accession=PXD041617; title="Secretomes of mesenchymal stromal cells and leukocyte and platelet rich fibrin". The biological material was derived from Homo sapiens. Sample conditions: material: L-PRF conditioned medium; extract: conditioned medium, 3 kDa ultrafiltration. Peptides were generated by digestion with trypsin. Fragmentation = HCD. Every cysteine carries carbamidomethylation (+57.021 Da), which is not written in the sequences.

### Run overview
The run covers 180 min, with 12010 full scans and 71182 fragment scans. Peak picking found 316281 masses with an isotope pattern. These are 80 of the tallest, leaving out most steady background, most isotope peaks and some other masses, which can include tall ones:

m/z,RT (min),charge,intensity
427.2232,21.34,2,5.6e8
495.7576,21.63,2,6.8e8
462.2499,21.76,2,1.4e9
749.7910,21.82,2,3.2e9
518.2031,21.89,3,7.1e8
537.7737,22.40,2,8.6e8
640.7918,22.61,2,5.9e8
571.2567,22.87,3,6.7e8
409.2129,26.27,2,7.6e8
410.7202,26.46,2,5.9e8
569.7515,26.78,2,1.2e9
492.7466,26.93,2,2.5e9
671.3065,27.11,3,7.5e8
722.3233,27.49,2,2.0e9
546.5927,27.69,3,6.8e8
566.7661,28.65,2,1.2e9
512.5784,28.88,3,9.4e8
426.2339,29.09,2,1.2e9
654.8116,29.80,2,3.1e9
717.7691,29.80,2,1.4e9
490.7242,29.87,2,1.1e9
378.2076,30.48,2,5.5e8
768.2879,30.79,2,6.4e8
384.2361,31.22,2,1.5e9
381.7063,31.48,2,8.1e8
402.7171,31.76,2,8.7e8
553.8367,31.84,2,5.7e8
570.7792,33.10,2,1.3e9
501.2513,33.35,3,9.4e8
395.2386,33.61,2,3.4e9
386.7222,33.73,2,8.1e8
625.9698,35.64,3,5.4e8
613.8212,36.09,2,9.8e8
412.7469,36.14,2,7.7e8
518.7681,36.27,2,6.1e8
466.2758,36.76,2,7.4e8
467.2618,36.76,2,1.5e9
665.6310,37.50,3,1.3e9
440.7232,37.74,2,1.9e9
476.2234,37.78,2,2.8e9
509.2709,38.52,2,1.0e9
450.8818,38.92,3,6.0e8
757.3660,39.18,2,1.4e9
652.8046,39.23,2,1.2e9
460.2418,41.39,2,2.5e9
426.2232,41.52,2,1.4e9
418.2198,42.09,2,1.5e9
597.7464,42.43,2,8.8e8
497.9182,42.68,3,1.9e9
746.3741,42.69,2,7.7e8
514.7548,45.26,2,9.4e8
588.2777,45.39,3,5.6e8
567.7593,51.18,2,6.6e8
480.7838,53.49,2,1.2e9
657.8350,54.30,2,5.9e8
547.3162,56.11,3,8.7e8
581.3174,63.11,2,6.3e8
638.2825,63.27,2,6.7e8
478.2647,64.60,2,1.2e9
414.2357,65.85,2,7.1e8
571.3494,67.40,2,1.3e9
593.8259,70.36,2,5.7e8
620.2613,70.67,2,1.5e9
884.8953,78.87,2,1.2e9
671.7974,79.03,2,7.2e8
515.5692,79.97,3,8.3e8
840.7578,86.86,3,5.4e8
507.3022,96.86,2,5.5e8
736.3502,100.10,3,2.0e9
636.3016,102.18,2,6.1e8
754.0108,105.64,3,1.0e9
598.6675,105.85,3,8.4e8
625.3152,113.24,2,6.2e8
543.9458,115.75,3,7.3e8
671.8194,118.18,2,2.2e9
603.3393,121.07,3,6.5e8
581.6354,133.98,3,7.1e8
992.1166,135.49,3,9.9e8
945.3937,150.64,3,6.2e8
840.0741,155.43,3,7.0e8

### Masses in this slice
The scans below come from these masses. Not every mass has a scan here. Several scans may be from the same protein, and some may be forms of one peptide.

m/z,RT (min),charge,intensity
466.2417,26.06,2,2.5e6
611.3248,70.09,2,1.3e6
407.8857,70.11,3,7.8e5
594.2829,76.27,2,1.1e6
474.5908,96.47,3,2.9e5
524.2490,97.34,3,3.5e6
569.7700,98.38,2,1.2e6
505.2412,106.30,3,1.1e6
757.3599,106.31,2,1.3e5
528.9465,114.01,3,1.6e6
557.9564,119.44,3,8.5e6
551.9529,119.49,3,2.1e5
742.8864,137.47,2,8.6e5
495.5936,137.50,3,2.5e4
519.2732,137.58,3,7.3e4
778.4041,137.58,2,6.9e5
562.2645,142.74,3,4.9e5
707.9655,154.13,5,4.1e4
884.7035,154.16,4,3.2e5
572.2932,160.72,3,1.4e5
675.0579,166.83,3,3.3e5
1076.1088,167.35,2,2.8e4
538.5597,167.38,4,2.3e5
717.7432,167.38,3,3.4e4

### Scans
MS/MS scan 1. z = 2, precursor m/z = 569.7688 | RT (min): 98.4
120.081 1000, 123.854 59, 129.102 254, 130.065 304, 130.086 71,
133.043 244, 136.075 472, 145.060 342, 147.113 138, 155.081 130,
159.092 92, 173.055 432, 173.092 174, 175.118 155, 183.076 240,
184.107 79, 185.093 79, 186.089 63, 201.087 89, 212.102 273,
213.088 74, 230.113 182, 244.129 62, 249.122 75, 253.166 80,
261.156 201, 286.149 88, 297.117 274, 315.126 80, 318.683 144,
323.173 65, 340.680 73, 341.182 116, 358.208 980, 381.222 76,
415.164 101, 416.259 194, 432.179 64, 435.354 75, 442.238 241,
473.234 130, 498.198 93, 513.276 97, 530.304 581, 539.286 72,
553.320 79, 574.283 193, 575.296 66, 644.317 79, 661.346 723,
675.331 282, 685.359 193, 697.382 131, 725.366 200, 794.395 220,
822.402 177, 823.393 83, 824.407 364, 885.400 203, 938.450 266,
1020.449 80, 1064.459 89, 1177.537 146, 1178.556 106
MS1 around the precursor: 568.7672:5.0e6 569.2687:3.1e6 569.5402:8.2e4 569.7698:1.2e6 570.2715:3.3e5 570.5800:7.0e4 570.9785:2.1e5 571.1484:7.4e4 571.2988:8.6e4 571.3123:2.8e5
Top hit: EANYMNLQR
Reliability: 0.99
Peak identities: y1 175.118 | y3 416.259 | y4 530.304 | y5 661.346 | y6 824.407 | y7 938.450 | b2 201.087 | b3 315.126 | y2-NH3 286.149 | y4-NH3 513.276 | y5-NH3 644.317 | b2-H2O 183.076 | b3-H2O 297.117 | a2 173.092 | imm(Y) 136.075

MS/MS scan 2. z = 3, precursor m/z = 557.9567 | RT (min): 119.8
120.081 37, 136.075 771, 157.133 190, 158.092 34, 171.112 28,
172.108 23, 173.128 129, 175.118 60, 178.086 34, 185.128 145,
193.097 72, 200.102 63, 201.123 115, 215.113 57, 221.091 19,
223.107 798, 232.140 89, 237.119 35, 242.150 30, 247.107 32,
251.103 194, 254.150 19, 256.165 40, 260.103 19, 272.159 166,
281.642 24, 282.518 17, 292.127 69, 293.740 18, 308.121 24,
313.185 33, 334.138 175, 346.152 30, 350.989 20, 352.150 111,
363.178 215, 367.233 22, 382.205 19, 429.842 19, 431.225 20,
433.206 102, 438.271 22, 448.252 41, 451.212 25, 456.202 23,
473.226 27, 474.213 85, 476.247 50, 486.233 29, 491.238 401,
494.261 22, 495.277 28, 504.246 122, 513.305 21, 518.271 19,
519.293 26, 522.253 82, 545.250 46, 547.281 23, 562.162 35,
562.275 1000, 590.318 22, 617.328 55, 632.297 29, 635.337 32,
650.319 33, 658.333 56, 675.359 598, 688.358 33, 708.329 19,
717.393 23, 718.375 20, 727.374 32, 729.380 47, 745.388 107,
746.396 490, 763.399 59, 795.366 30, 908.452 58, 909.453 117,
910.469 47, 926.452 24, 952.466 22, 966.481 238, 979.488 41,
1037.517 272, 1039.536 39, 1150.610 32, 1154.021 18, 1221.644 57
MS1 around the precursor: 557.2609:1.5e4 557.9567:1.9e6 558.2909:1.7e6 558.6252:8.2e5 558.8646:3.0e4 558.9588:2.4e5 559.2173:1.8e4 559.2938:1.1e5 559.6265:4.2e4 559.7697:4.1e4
Top hit: SYTVAIAGYALAQMGR
Reliability: 0.99
Peak identities: y1 175.118 | y2 232.140 | y3 363.178 | y4 491.238 | y5 562.275 | y5(2+) 281.642 | y6 675.359 | y7 746.396 | y8 909.453 | y9 966.481 | y10 1037.517 | y11 1150.610 | y12 1221.644 | b2 251.103 | b3 352.150 | b4 451.212 | b5 522.253 | b6 635.337 | b8 763.399 | b9 926.452 | y1-NH3 158.092 | y2-NH3 215.113 | y3-NH3 346.152 | y4-H2O 473.226 | y4-NH3 474.213 | y5-NH3 545.250 | y6-NH3 658.333 | y7-NH3 729.380 | b3-H2O 334.138 | b4-H2O 433.206 | b5-H2O 504.246 | b6-H2O 617.328 | b7-H2O 688.358 | b8-H2O 745.388 | b9-H2O 908.452 | b10-H2O 979.488 | a2 223.107 | a5 494.261 | internal AI-CO 157.133 | internal VA 171.112 | internal AQ-CO 172.108 | internal TV-CO 173.128 | internal AI 185.128 | internal GY-CO 193.097 | internal AQ 200.102 | internal TV 201.123 | internal GY 221.091 | internal IAG 242.150 | internal TVA-H2O 254.150 | internal AIA 256.165 | internal TVA 272.159 | internal AGY 292.127 | internal LAQ 313.185 | imm(Y) 136.075

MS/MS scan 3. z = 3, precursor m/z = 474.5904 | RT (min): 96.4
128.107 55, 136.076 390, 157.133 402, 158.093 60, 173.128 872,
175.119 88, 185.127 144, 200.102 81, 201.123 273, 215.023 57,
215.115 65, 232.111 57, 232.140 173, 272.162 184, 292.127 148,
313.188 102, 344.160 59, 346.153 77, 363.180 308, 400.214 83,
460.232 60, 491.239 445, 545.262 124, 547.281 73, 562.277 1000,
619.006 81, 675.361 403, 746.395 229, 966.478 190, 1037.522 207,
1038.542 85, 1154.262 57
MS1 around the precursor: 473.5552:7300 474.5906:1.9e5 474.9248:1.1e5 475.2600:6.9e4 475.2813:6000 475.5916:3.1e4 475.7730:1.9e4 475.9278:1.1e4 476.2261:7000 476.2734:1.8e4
Against scan 2, this peptide measures about 250.10 Da lighter. The peaks in common include that scan's y2, y3, y4, y5, y6, y7, y9 and y10. Moved by the same mass: that scan's b5 to 272.162 (b3 here).
Top hit: TVAIAGYALAQMGR
Reliability: 0.99
Peak identities: y1 175.119 | y2 232.140 | y3 363.180 | y4 491.239 | y5 562.277 | y6 675.361 | y7 746.395 | y9 966.478 | y10 1037.522 | b2 201.123 | b3 272.162 | y1-NH3 158.093 | y2-NH3 215.115 | y3-NH3 346.153 | a2 173.128 | internal AI-CO 157.133 | internal AI 185.127 | internal AQ 200.102 | internal AGY 292.127 | internal LAQ 313.188 | imm(Y) 136.076

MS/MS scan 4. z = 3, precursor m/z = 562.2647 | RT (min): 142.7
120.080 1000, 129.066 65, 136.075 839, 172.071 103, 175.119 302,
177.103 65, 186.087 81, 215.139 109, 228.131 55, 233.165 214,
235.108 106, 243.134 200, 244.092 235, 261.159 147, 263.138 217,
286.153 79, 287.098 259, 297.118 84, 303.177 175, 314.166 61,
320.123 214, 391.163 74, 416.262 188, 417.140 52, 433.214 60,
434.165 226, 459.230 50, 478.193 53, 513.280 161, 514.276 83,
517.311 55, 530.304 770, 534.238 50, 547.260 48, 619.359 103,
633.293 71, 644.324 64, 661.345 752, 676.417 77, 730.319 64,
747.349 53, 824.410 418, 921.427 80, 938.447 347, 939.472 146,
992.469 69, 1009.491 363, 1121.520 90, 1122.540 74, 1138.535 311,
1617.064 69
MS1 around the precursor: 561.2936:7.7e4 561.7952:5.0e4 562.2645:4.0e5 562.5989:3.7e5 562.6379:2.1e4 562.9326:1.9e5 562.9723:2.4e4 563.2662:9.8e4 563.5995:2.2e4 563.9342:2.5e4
Compared with scan 1, this peptide measures about 546.25 Da heavier. Shared peaks include that scan's y1, y3, y4, y5, y6 and y7.
Top hit: (carb)-AGDFLEANYMNLQR
Reliability: 0.80
Peak identities: y1 175.119 | y2 303.177 | y3 416.262 | y4 530.304 | y5 661.345 | y6 824.410 | y7 938.447 | y8 1009.491 | y9 1138.535 | b2 172.071 | b3 287.098 | b4 434.165 | y2-NH3 286.153 | y4-NH3 513.280 | y5-NH3 644.324 | y7-NH3 921.427 | y8-NH3 992.469 | internal AN 186.087 | internal LE-CO 215.139 | internal FL-CO 233.165 | internal LE 243.134 | internal FL 261.159 | internal GDF 320.123 | internal EANY 478.193 | imm(F) 120.080 | imm(Y) 136.075

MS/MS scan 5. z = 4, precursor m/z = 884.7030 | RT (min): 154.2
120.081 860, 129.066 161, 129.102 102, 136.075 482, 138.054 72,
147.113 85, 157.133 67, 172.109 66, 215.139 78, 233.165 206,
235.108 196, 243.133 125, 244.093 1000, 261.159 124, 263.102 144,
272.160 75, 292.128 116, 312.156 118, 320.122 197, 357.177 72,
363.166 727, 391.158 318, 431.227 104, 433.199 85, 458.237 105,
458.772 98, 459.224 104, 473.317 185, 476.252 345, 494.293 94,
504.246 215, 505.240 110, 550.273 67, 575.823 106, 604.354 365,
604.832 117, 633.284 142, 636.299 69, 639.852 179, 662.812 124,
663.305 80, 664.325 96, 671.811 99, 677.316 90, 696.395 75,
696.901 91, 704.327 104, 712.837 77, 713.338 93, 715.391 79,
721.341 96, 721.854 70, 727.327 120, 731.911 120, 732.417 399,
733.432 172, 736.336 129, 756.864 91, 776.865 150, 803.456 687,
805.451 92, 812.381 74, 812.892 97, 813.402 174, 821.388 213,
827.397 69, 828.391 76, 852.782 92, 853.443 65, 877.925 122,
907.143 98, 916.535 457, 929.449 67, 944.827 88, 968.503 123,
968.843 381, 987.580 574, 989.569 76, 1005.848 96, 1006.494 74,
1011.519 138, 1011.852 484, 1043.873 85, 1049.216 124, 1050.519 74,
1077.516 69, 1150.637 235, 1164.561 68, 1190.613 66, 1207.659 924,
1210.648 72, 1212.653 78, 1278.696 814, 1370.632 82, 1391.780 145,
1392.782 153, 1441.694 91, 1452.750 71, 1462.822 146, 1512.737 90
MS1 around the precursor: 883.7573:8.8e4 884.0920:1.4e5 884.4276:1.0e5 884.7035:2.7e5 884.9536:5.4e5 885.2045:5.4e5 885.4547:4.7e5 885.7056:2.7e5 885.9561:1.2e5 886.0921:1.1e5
Top hit: AGDFLEANYMNLQRSYTVAIAGYALAQMGRLK
Reliability: 0.99
Peak identities: y1 147.113 | y4 473.317 | y5 604.354 | y6 732.417 | y7 803.456 | y8 916.535 | y8(2+) 458.772 | y9 987.580 | y9(2+) 494.293 | y10 1150.637 | y10(2+) 575.823 | y11 1207.659 | y12 1278.696 | y12(2+) 639.852 | y13 1391.780 | y13(2+) 696.395 | y14 1462.822 | y14(2+) 731.911 | y22(2+) 1212.653 | y25(3+) 944.827 | y26(3+) 968.503 | y27(3+) 1011.519 | y28(3+) 1049.216 | b2 129.066 | b3 244.093 | b4 391.158 | b5 504.246 | b6 633.284 | b7 704.327 | b14(2+) 812.381 | y1-H2O 129.102 | y6-NH3 715.391 | a4 363.166 | a5 476.252 | internal LE-CO 215.139 | internal FL-CO 233.165 | internal YA 235.108 | internal LE 243.133 | internal FL 261.159 | internal DF 263.102 | internal TVA 272.160 | internal AGY 292.128 | internal GDF 320.122 | imm(F) 120.081 | imm(Y) 136.075 | y13(2+) M+1 696.901 | y26(3+) M+1 968.843 | y27(3+) M+1 1011.852 | y13 M+1 1392.782

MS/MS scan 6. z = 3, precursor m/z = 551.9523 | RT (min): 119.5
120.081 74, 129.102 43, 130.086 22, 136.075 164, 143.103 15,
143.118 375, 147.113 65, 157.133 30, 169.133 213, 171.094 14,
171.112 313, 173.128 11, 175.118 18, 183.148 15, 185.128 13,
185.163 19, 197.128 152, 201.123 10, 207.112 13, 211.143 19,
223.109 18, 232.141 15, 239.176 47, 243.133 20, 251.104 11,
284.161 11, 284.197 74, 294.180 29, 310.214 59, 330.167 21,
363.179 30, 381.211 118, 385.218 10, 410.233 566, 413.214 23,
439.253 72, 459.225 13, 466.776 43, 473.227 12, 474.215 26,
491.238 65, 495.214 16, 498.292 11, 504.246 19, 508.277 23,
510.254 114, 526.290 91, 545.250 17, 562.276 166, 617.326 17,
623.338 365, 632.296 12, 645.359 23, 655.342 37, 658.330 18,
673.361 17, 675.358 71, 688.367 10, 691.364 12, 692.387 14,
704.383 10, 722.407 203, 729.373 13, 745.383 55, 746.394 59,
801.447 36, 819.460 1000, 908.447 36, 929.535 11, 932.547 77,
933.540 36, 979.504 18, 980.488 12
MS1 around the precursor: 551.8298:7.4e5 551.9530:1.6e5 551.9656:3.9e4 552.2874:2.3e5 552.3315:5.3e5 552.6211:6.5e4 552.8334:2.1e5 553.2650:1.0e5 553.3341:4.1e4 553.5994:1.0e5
Compared with scan 2, this peptide measures about 18.01 Da lighter. Shared peaks include scan 2's b2, y1, y2, y3, y4, y5, y6 and y7. Moved by the same mass: scan 2's b5 to 504.246, b6 to 617.326, b8 to 745.383, b9 to 908.447.
Top hit: SYT(-h2o)VAIAGYALAQMGR
Reliability: 0.60
Alternatives: S(-h2o)YTVAIAGYALAQMGR 0.05
These differ only in where the modification sits.
Peak identities, taking the likeliest candidate: y1 175.118 | y2 232.141 | y3 363.179 | y4 491.238 | y5 562.276 | y6 675.358 | y7 746.394 | b2 251.104 | b5 504.246 | b6 617.326 | b7 688.367 | b8 745.383 | b9 908.447 | y4-H2O 473.227 | y4-NH3 474.215 | y5-NH3 545.250 | y6-NH3 658.330 | y7-NH3 729.373 | a2 223.109 | imm(Y) 136.075

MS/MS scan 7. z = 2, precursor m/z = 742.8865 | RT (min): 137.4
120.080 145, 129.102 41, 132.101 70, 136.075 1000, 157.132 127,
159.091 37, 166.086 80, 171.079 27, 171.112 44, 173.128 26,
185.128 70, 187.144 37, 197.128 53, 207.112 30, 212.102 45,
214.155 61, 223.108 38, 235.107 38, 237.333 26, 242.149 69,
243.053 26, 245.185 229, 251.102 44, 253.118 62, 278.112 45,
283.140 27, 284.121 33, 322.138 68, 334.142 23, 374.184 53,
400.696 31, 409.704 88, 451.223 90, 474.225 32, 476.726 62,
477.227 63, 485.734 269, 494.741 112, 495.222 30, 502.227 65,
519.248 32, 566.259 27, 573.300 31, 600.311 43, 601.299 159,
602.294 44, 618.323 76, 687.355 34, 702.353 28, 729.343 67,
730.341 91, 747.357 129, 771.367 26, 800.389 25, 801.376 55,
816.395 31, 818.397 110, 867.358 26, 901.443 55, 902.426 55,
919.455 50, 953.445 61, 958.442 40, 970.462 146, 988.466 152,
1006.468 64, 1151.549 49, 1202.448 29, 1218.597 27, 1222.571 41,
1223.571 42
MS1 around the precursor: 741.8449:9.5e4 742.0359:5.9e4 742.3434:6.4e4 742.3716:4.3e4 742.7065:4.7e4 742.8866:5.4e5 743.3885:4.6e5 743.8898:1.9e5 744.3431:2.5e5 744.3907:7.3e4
Top hit: QLYNVEATSYALL
Reliability: 0.99
Peak identities: y1 132.101 | y2 245.185 | b2 242.149 | b4 519.248 | b5 618.323 | b6 747.357 | b7 818.397 | b8 919.455 | b9 1006.468 | b4-NH3 502.227 | b5-H2O 600.311 | b5-NH3 601.299 | b6-H2O 729.343 | b6-NH3 730.341 | b7-H2O 800.389 | b7-NH3 801.376 | b8-H2O 901.443 | b8-NH3 902.426 | b9-H2O 988.466 | b10-H2O 1151.549 | b11-H2O 1222.571 | b11-NH3 1223.571 | a2 214.155 | internal AL-CO 157.132 | internal AL 185.128 | internal YA-CO 207.112 | internal SY-CO 223.108 | internal YA 235.107 | internal SY 251.102 | internal YN 278.112 | internal SYA 322.138 | imm(Y) 136.075

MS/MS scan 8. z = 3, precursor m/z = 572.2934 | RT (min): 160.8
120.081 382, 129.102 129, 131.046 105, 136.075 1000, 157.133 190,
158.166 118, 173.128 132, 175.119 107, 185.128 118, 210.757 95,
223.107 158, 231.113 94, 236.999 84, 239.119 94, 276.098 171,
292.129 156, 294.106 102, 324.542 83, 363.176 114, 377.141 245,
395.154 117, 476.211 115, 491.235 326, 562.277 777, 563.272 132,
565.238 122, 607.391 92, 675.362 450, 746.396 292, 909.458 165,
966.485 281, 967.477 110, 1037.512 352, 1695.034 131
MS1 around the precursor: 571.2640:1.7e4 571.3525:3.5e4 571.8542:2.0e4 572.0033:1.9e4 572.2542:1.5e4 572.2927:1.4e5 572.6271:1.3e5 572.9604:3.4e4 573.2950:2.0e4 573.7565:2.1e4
Against scan 2, this peptide measures about 43.01 Da heavier. Shared peaks include that scan's y3, y4, y5, y6, y7, y8, y9 and y10. Shifted by that mass: scan 2's b2 to 294.106, b3 to 395.154.
Top hit: (carb)-SYTVAIAGYALAQMGR
Reliability: 0.85
Peak identities: y1 175.119 | y3 363.176 | y4 491.235 | y5 562.277 | y6 675.362 | y7 746.396 | y8 909.458 | y9 966.485 | y10 1037.512 | b1 131.046 | b2 294.106 | b3 395.154 | b2-H2O 276.098 | b3-H2O 377.141 | b4-H2O 476.211 | internal AI-CO 157.133 | internal AI 185.128 | internal AGY 292.129 | imm(Y) 136.075

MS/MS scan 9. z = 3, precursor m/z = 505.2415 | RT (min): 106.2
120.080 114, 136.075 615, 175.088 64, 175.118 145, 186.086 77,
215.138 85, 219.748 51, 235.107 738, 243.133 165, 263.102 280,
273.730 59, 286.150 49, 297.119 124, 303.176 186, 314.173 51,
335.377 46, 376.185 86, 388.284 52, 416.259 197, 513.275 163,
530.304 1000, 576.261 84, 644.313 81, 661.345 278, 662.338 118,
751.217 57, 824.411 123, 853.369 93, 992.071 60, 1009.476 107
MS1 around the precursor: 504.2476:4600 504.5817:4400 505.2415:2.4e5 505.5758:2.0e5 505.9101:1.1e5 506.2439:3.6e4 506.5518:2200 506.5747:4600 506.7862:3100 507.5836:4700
Relative to scan 1, this peptide measures about 375.18 Da heavier. The peaks in common include scan 1's y1, y3, y4, y5 and y6. Shifted by that mass: scan 1's b2 to 576.261 (b5 here).
Top hit: DFLEANYMNLQR
Reliability: 0.99
Peak identities: y1 175.118 | y2 303.176 | y3 416.259 | y4 530.304 | y5 661.345 | y6 824.411 | y8 1009.476 | b2 263.102 | b3 376.185 | b5 576.261 | b7 853.369 | y2-NH3 286.150 | y4-NH3 513.275 | y5-NH3 644.313 | a2 235.107 | internal AN 186.086 | internal LE-CO 215.138 | internal LE 243.133 | imm(F) 120.080 | imm(Y) 136.075

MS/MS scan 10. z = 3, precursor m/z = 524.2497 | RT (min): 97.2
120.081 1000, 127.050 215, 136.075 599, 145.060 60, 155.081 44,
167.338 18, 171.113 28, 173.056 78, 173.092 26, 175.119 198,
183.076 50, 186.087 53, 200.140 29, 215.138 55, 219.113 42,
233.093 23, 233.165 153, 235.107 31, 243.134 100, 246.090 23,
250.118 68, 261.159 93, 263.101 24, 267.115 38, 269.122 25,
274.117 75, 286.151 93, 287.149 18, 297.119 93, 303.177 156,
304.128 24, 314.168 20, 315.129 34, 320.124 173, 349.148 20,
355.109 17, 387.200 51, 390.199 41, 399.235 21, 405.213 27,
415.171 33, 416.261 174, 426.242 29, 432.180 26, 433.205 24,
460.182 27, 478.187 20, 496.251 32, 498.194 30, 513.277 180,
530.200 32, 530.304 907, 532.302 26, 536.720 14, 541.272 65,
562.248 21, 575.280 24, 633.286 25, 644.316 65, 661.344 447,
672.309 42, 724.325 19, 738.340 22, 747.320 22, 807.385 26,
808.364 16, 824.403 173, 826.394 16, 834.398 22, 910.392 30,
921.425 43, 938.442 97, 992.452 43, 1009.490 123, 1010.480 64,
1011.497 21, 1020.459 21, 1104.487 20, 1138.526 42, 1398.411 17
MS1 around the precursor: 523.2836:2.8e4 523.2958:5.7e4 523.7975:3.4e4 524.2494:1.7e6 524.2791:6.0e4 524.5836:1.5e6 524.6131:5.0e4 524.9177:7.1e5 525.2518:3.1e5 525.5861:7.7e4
Against scan 9, the neutral mass is about 57.02 Da heavier. Recurring here: scan 9's y1, y2, y3, y4, y5, y6 and y8. Shifted by that mass: scan 9's b2 to 320.124 (b3 here), b3 to 433.205 (b4 here), b5 to 633.286 (b6 here), b7 to 910.392 (b8 here).
Top hit: GDFLEANYMNLQR
Reliability: 0.99
Peak identities: y1 175.119 | y2 303.177 | y3 416.261 | y4 530.304 | y5 661.344 | y6 824.403 | y7 938.442 | y8 1009.490 | y9 1138.526 | b2 173.056 | b3 320.124 | b4 433.205 | b5 562.248 | b6 633.286 | b8 910.392 | y2-NH3 286.151 | y3-NH3 399.235 | y4-NH3 513.277 | y5-NH3 644.316 | y6-NH3 807.385 | y7-NH3 921.425 | y8-NH3 992.452 | a2 145.060 | a4 405.213 | internal AN 186.087 | internal LE-CO 215.138 | internal FL-CO 233.165 | internal DF-CO 235.107 | internal LE 243.134 | internal MN 246.090 | internal FL 261.159 | internal DF 263.101 | internal EAN-H2O 297.119 | internal LEA 314.168 | internal EAN 315.129 | internal ANY 349.148 | internal FLE 390.199 | imm(F) 120.081 | imm(Y) 136.075

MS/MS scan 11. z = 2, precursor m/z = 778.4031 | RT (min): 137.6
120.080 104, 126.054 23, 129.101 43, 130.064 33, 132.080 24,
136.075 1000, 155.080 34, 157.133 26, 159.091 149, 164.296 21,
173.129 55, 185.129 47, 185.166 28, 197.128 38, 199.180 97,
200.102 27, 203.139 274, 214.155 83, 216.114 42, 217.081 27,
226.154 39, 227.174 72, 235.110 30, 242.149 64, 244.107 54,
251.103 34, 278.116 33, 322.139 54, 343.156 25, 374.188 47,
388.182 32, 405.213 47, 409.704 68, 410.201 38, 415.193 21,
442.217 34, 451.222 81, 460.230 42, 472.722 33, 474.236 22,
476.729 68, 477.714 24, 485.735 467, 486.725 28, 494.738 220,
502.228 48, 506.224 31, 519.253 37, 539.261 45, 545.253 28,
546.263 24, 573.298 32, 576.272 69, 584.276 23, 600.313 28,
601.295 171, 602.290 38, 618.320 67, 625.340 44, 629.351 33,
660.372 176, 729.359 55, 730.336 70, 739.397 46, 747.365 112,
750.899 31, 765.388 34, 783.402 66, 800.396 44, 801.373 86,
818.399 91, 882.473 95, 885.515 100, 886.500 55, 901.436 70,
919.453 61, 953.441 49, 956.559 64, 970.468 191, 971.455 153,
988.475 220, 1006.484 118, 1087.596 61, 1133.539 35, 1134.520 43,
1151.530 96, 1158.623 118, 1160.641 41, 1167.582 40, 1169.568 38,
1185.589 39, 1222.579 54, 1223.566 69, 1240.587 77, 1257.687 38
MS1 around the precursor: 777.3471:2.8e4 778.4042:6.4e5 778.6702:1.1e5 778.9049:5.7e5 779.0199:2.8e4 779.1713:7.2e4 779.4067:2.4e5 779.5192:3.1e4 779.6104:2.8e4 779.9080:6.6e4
Compared with scan 7, this peptide measures about 71.03 Da heavier. Recurring here: scan 7's b2, b4, b5, b6, b7, b8 and b9. Shifted by that mass: that scan's y1 to 203.139 (y2 here).
Top hit: QLYNVEATSYALLA
Reliability: 0.99
Peak identities: y2 203.139 | b2 242.149 | b3 405.213 | b4 519.253 | b5 618.320 | b6 747.365 | b7 818.399 | b8 919.453 | b9 1006.484 | b11 1240.587 | y2-H2O 185.129 | b3-NH3 388.182 | b4-NH3 502.228 | b5-H2O 600.313 | b5-NH3 601.295 | b6-H2O 729.359 | b6-NH3 730.336 | b7-H2O 800.396 | b7-NH3 801.373 | b8-H2O 901.436 | b9-H2O 988.475 | b10-H2O 1151.530 | b11-H2O 1222.579 | b11-NH3 1223.566 | a2 214.155 | internal LL-CO 199.180 | internal LL 227.174 | internal SY 251.103 | internal SYA 322.139 | internal YNVE 506.224 | imm(Y) 136.075

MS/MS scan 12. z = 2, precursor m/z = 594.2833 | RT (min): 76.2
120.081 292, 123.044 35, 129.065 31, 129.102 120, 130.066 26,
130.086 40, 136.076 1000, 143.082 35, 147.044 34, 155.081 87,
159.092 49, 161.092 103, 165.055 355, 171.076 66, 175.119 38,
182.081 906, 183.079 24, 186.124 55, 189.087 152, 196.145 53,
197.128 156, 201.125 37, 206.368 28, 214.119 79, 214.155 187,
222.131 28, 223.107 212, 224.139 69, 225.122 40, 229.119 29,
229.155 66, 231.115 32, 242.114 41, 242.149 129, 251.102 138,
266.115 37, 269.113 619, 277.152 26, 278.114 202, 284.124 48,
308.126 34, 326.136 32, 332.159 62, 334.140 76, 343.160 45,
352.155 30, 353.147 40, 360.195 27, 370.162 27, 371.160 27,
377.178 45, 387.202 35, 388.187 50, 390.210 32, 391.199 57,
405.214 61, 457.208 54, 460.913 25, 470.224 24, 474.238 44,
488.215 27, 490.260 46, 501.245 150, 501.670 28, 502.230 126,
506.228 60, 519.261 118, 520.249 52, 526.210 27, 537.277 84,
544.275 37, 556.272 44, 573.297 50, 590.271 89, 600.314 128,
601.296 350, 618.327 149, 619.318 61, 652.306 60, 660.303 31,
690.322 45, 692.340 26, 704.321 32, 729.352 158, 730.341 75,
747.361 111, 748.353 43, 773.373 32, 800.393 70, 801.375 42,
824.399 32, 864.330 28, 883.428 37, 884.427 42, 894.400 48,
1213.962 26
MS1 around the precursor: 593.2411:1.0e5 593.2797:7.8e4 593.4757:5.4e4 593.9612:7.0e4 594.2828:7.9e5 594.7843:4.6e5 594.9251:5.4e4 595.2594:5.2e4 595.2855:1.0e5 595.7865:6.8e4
Compared with scan 7, the neutral mass is about 297.21 Da lighter. The peaks in common include that scan's b2, b4, b5 and b6.
Top hit: QLYNVEATSY
Reliability: 0.99
Peak identities: y1 182.081 | y2 269.113 | y3 370.162 | b2 242.149 | b3 405.214 | b4 519.261 | b5 618.327 | b6 747.361 | y2-H2O 251.102 | y3-H2O 352.155 | b2-H2O 224.139 | b2-NH3 225.122 | b3-H2O 387.202 | b3-NH3 388.187 | b4-H2O 501.245 | b4-NH3 502.230 | b5-H2O 600.314 | b5-NH3 601.296 | b6-H2O 729.352 | b6-NH3 730.341 | b7-H2O 800.393 | b7-NH3 801.375 | a2 214.155 | internal TS-CO 161.092 | internal TS-H2O 171.076 | internal NV-CO 186.124 | internal TS 189.087 | internal VE-CO 201.125 | internal NV 214.119 | internal VE 229.119 | internal YN 278.114 | internal NVE 343.160 | internal LYN 391.199 | internal YNVE 506.228 | imm(Y) 136.076

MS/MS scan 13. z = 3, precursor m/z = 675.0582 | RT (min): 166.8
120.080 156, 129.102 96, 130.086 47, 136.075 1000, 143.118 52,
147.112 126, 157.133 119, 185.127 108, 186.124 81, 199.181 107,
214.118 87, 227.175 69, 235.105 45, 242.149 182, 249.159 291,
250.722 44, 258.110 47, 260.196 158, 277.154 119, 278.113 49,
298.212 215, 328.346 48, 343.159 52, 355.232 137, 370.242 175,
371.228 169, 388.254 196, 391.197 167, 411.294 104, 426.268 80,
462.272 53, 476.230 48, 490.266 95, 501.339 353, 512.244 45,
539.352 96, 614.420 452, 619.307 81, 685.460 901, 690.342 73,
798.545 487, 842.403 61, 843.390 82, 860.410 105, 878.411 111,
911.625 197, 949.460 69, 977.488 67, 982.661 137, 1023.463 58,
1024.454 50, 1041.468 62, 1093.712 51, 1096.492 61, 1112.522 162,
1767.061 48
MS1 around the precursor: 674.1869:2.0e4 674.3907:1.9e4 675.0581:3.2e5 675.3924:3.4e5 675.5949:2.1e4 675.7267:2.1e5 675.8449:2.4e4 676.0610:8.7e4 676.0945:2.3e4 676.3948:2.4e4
Top hit: LYNVEATSYALLALLQLK
Reliability: 0.90
Peak identities: y1 147.112 | y2 260.196 | y3 388.254 | y4 501.339 | y5 614.420 | y6 685.460 | y7 798.545 | y8 911.625 | y9 982.661 | b2 277.154 | b3 391.197 | b4 490.266 | b5 619.307 | b6 690.342 | b10 1112.522 | y1-H2O 129.102 | y1-NH3 130.086 | y3-H2O 370.242 | y3-NH3 371.228 | b8-H2O 860.410 | b9-H2O 1023.463 | b9-NH3 1024.454 | a2 249.159 | a4 462.272 | internal AL-CO 157.133 | internal AL 185.127 | internal NV-CO 186.124 | internal LL-CO 199.181 | internal NV 214.118 | internal LL 227.175 | internal YA 235.105 | internal LQ 242.149 | internal YN 278.113 | internal ALL 298.212 | internal NVE 343.159 | internal LLQ 355.232 | internal LLAL 411.294 | internal ALLQ 426.268 | imm(Y) 136.075

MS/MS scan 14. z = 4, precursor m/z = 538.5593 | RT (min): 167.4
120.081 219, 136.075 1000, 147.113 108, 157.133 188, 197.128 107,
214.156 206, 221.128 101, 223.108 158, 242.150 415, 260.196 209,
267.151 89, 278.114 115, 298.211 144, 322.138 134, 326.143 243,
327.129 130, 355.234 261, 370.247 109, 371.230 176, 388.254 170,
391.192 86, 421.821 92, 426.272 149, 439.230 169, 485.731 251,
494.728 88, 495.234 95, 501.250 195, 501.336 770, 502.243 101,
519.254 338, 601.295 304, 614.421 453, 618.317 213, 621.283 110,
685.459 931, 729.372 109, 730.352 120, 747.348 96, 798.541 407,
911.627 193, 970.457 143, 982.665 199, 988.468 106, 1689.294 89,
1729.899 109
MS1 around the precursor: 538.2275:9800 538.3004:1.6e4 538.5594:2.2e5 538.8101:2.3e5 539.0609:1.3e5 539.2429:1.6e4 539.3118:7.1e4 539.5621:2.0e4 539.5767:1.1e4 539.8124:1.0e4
Relative to scan 13, this peptide measures about 128.06 Da heavier. Recurring here: scan 13's y2, y3, y4, y5, y6, y7, y8 and y9. Shifted by that mass: that scan's b3 to 519.254 (b4 here), b4 to 618.317 (b5 here).
Top hit: QLYNVEATSYALLALLQLK
Reliability: 0.99
Peak identities: y1 147.113 | y2 260.196 | y3 388.254 | y4 501.336 | y5 614.421 | y6 685.459 | y7 798.541 | y8 911.627 | y9 982.665 | b2 242.150 | b4 519.254 | b5 618.317 | y3-NH3 371.230 | b5-NH3 601.295 | b9-H2O 988.468 | a2 214.156 | internal YN 278.114 | internal ALL 298.211 | internal SYA 322.138 | internal LLQ 355.234 | internal ALLQ 426.272 | imm(Y) 136.075

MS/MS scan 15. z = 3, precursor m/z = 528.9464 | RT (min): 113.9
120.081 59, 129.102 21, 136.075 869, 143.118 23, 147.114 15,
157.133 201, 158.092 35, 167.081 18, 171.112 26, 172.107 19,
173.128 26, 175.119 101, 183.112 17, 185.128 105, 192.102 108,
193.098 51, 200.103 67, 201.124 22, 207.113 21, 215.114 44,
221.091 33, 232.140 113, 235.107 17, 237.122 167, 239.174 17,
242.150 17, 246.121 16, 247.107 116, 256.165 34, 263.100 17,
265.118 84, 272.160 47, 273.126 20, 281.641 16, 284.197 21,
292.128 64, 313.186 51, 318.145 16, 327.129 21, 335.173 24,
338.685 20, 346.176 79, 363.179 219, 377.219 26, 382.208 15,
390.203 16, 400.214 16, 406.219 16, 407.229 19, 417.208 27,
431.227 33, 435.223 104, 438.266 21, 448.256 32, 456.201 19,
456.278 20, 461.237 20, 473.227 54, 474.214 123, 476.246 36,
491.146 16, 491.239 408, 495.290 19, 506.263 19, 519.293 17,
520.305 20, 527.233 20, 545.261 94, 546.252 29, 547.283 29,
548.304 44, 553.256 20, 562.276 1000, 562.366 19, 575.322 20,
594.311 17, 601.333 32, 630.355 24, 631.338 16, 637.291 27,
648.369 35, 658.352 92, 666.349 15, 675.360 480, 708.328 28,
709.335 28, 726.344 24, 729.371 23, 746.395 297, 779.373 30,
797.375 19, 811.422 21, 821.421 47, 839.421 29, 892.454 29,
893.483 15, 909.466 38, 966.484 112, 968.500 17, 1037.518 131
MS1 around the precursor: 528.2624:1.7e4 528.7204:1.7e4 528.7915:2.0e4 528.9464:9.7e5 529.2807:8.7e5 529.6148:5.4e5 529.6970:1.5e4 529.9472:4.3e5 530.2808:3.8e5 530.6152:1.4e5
Relative to scan 2, the neutral mass is about 87.03 Da lighter. Recurring here: scan 2's y4, y5, y5(2+), y6, y7, y8, y9 and y10. Moved by the same mass: that scan's b3 to 265.118 (b2 here), b5 to 435.223 (b4 here), b6 to 548.304 (b5 here), b9 to 839.421 (b8 here).
Top hit: YTVAIAGYALAQMGR
Reliability: 0.99
Peak identities: y1 175.119 | y2 232.140 | y3 363.179 | y4 491.239 | y4(2+) 246.121 | y5 562.276 | y5(2+) 281.641 | y6 675.360 | y7 746.395 | y8 909.466 | y9 966.484 | y10 1037.518 | b2 265.118 | b4 435.223 | b5 548.304 | b8 839.421 | y1-NH3 158.092 | y2-NH3 215.114 | y4-H2O 473.227 | y4-NH3 474.214 | y5-NH3(2+) 273.126 | y7-NH3 729.371 | b2-H2O 247.107 | b3-H2O 346.176 | b4-H2O 417.208 | b6-H2O 601.333 | b7-H2O 658.352 | b8-H2O 821.421 | b9-H2O 892.454 | a2 237.122 | a4 407.229 | internal VA-CO 143.118 | internal AI-CO 157.133 | internal VA 171.112 | internal AQ-CO 172.107 | internal TV-CO 173.128 | internal TV-H2O 183.112 | internal AI 185.128 | internal GY-CO 193.098 | internal AQ 200.103 | internal TV 201.124 | internal YA-CO 207.113 | internal GY 221.091 | internal YA 235.107 | internal IAG 242.150 | internal AIA 256.165 | internal TVA 272.160 | internal VAI 284.197 | internal AGY 292.128 | internal LAQ 313.186 | imm(Y) 136.075

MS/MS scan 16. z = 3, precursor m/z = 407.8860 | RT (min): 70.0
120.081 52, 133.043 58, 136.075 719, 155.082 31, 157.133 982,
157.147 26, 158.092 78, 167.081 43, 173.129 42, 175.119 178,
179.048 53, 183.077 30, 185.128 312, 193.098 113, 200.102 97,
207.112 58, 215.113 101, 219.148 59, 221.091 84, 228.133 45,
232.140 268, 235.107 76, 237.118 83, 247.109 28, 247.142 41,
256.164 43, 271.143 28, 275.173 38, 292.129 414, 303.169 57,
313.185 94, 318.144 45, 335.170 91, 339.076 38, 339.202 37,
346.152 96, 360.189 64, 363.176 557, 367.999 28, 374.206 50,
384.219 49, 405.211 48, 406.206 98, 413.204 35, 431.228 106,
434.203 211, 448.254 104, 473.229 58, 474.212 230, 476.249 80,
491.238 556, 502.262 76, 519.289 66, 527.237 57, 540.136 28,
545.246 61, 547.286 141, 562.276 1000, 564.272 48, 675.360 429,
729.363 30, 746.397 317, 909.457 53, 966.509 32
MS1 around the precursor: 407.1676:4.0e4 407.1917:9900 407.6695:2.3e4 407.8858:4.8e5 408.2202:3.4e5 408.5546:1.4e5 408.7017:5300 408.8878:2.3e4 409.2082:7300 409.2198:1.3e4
Compared with scan 3, the neutral mass is about 200.11 Da lighter. Shared peaks include scan 3's y1, y2, y3, y4, y5, y6 and y7.
Top hit: AIAGYALAQMGR
Reliability: 0.99
Peak identities: y1 175.119 | y2 232.140 | y3 363.176 | y4 491.238 | y5 562.276 | y6 675.360 | y7 746.397 | y8 909.457 | b2 185.128 | b3 256.164 | b4 313.185 | b5 476.249 | b6 547.286 | y1-NH3 158.092 | y2-NH3 215.113 | y3-NH3 346.152 | y4-H2O 473.229 | y4-NH3 474.212 | y5-NH3 545.246 | y7-NH3 729.363 | a2 157.133 | a5 448.254 | a6 519.289 | internal GY-CO 193.098 | internal AQ 200.102 | internal YA-CO 207.112 | internal GY 221.091 | internal YA 235.107 | internal AGY 292.129 | internal IAGY 405.211 | imm(Y) 136.075

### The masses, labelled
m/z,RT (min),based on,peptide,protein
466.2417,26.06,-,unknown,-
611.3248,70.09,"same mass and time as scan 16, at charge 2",AIAGYALAQMGR,C3
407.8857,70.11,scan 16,AIAGYALAQMGR,C3
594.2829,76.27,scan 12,QLYNVEATSY,C3
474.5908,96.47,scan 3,TVAIAGYALAQMGR,C3
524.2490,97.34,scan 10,GDFLEANYMNLQR,C3
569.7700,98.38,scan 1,EANYMNLQR,C3
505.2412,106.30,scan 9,DFLEANYMNLQR,C3
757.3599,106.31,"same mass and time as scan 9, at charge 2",DFLEANYMNLQR,C3
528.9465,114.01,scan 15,YTVAIAGYALAQMGR,C3
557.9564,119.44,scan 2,SYTVAIAGYALAQMGR,C3
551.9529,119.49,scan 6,SYT(-h2o)VAIAGYALAQMGR (uncertain),"C3, if the peptide is right"
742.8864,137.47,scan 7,QLYNVEATSYALL,C3
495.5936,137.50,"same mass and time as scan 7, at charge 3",QLYNVEATSYALL,C3
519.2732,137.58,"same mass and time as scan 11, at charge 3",QLYNVEATSYALLA,C3
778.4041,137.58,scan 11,QLYNVEATSYALLA,C3
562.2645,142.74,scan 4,(carb)-AGDFLEANYMNLQR (uncertain),"C3, if the peptide is right"
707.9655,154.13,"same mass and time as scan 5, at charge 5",AGDFLEANYMNLQRSYTVAIAGYALAQMGRLK,C3
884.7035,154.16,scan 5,AGDFLEANYMNLQRSYTVAIAGYALAQMGRLK,C3
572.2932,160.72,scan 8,(carb)-SYTVAIAGYALAQMGR,C3
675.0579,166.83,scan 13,LYNVEATSYALLALLQLK,C3
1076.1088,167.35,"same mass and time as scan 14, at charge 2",QLYNVEATSYALLALLQLK,C3
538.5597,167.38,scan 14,QLYNVEATSYALLALLQLK,C3
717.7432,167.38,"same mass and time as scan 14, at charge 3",QLYNVEATSYALLALLQLK,C3

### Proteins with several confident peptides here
- Scans 1, 2, 3, 5, 7, 8, 9, 10, 11, 12, 13, 14, 15 and 16: 13 peptides of Complement C3 (C3, P01024). These scans cover residues 1172-1203 and 1226-1244 of its 1663 residues. Scans 4 and 6 may belong here too.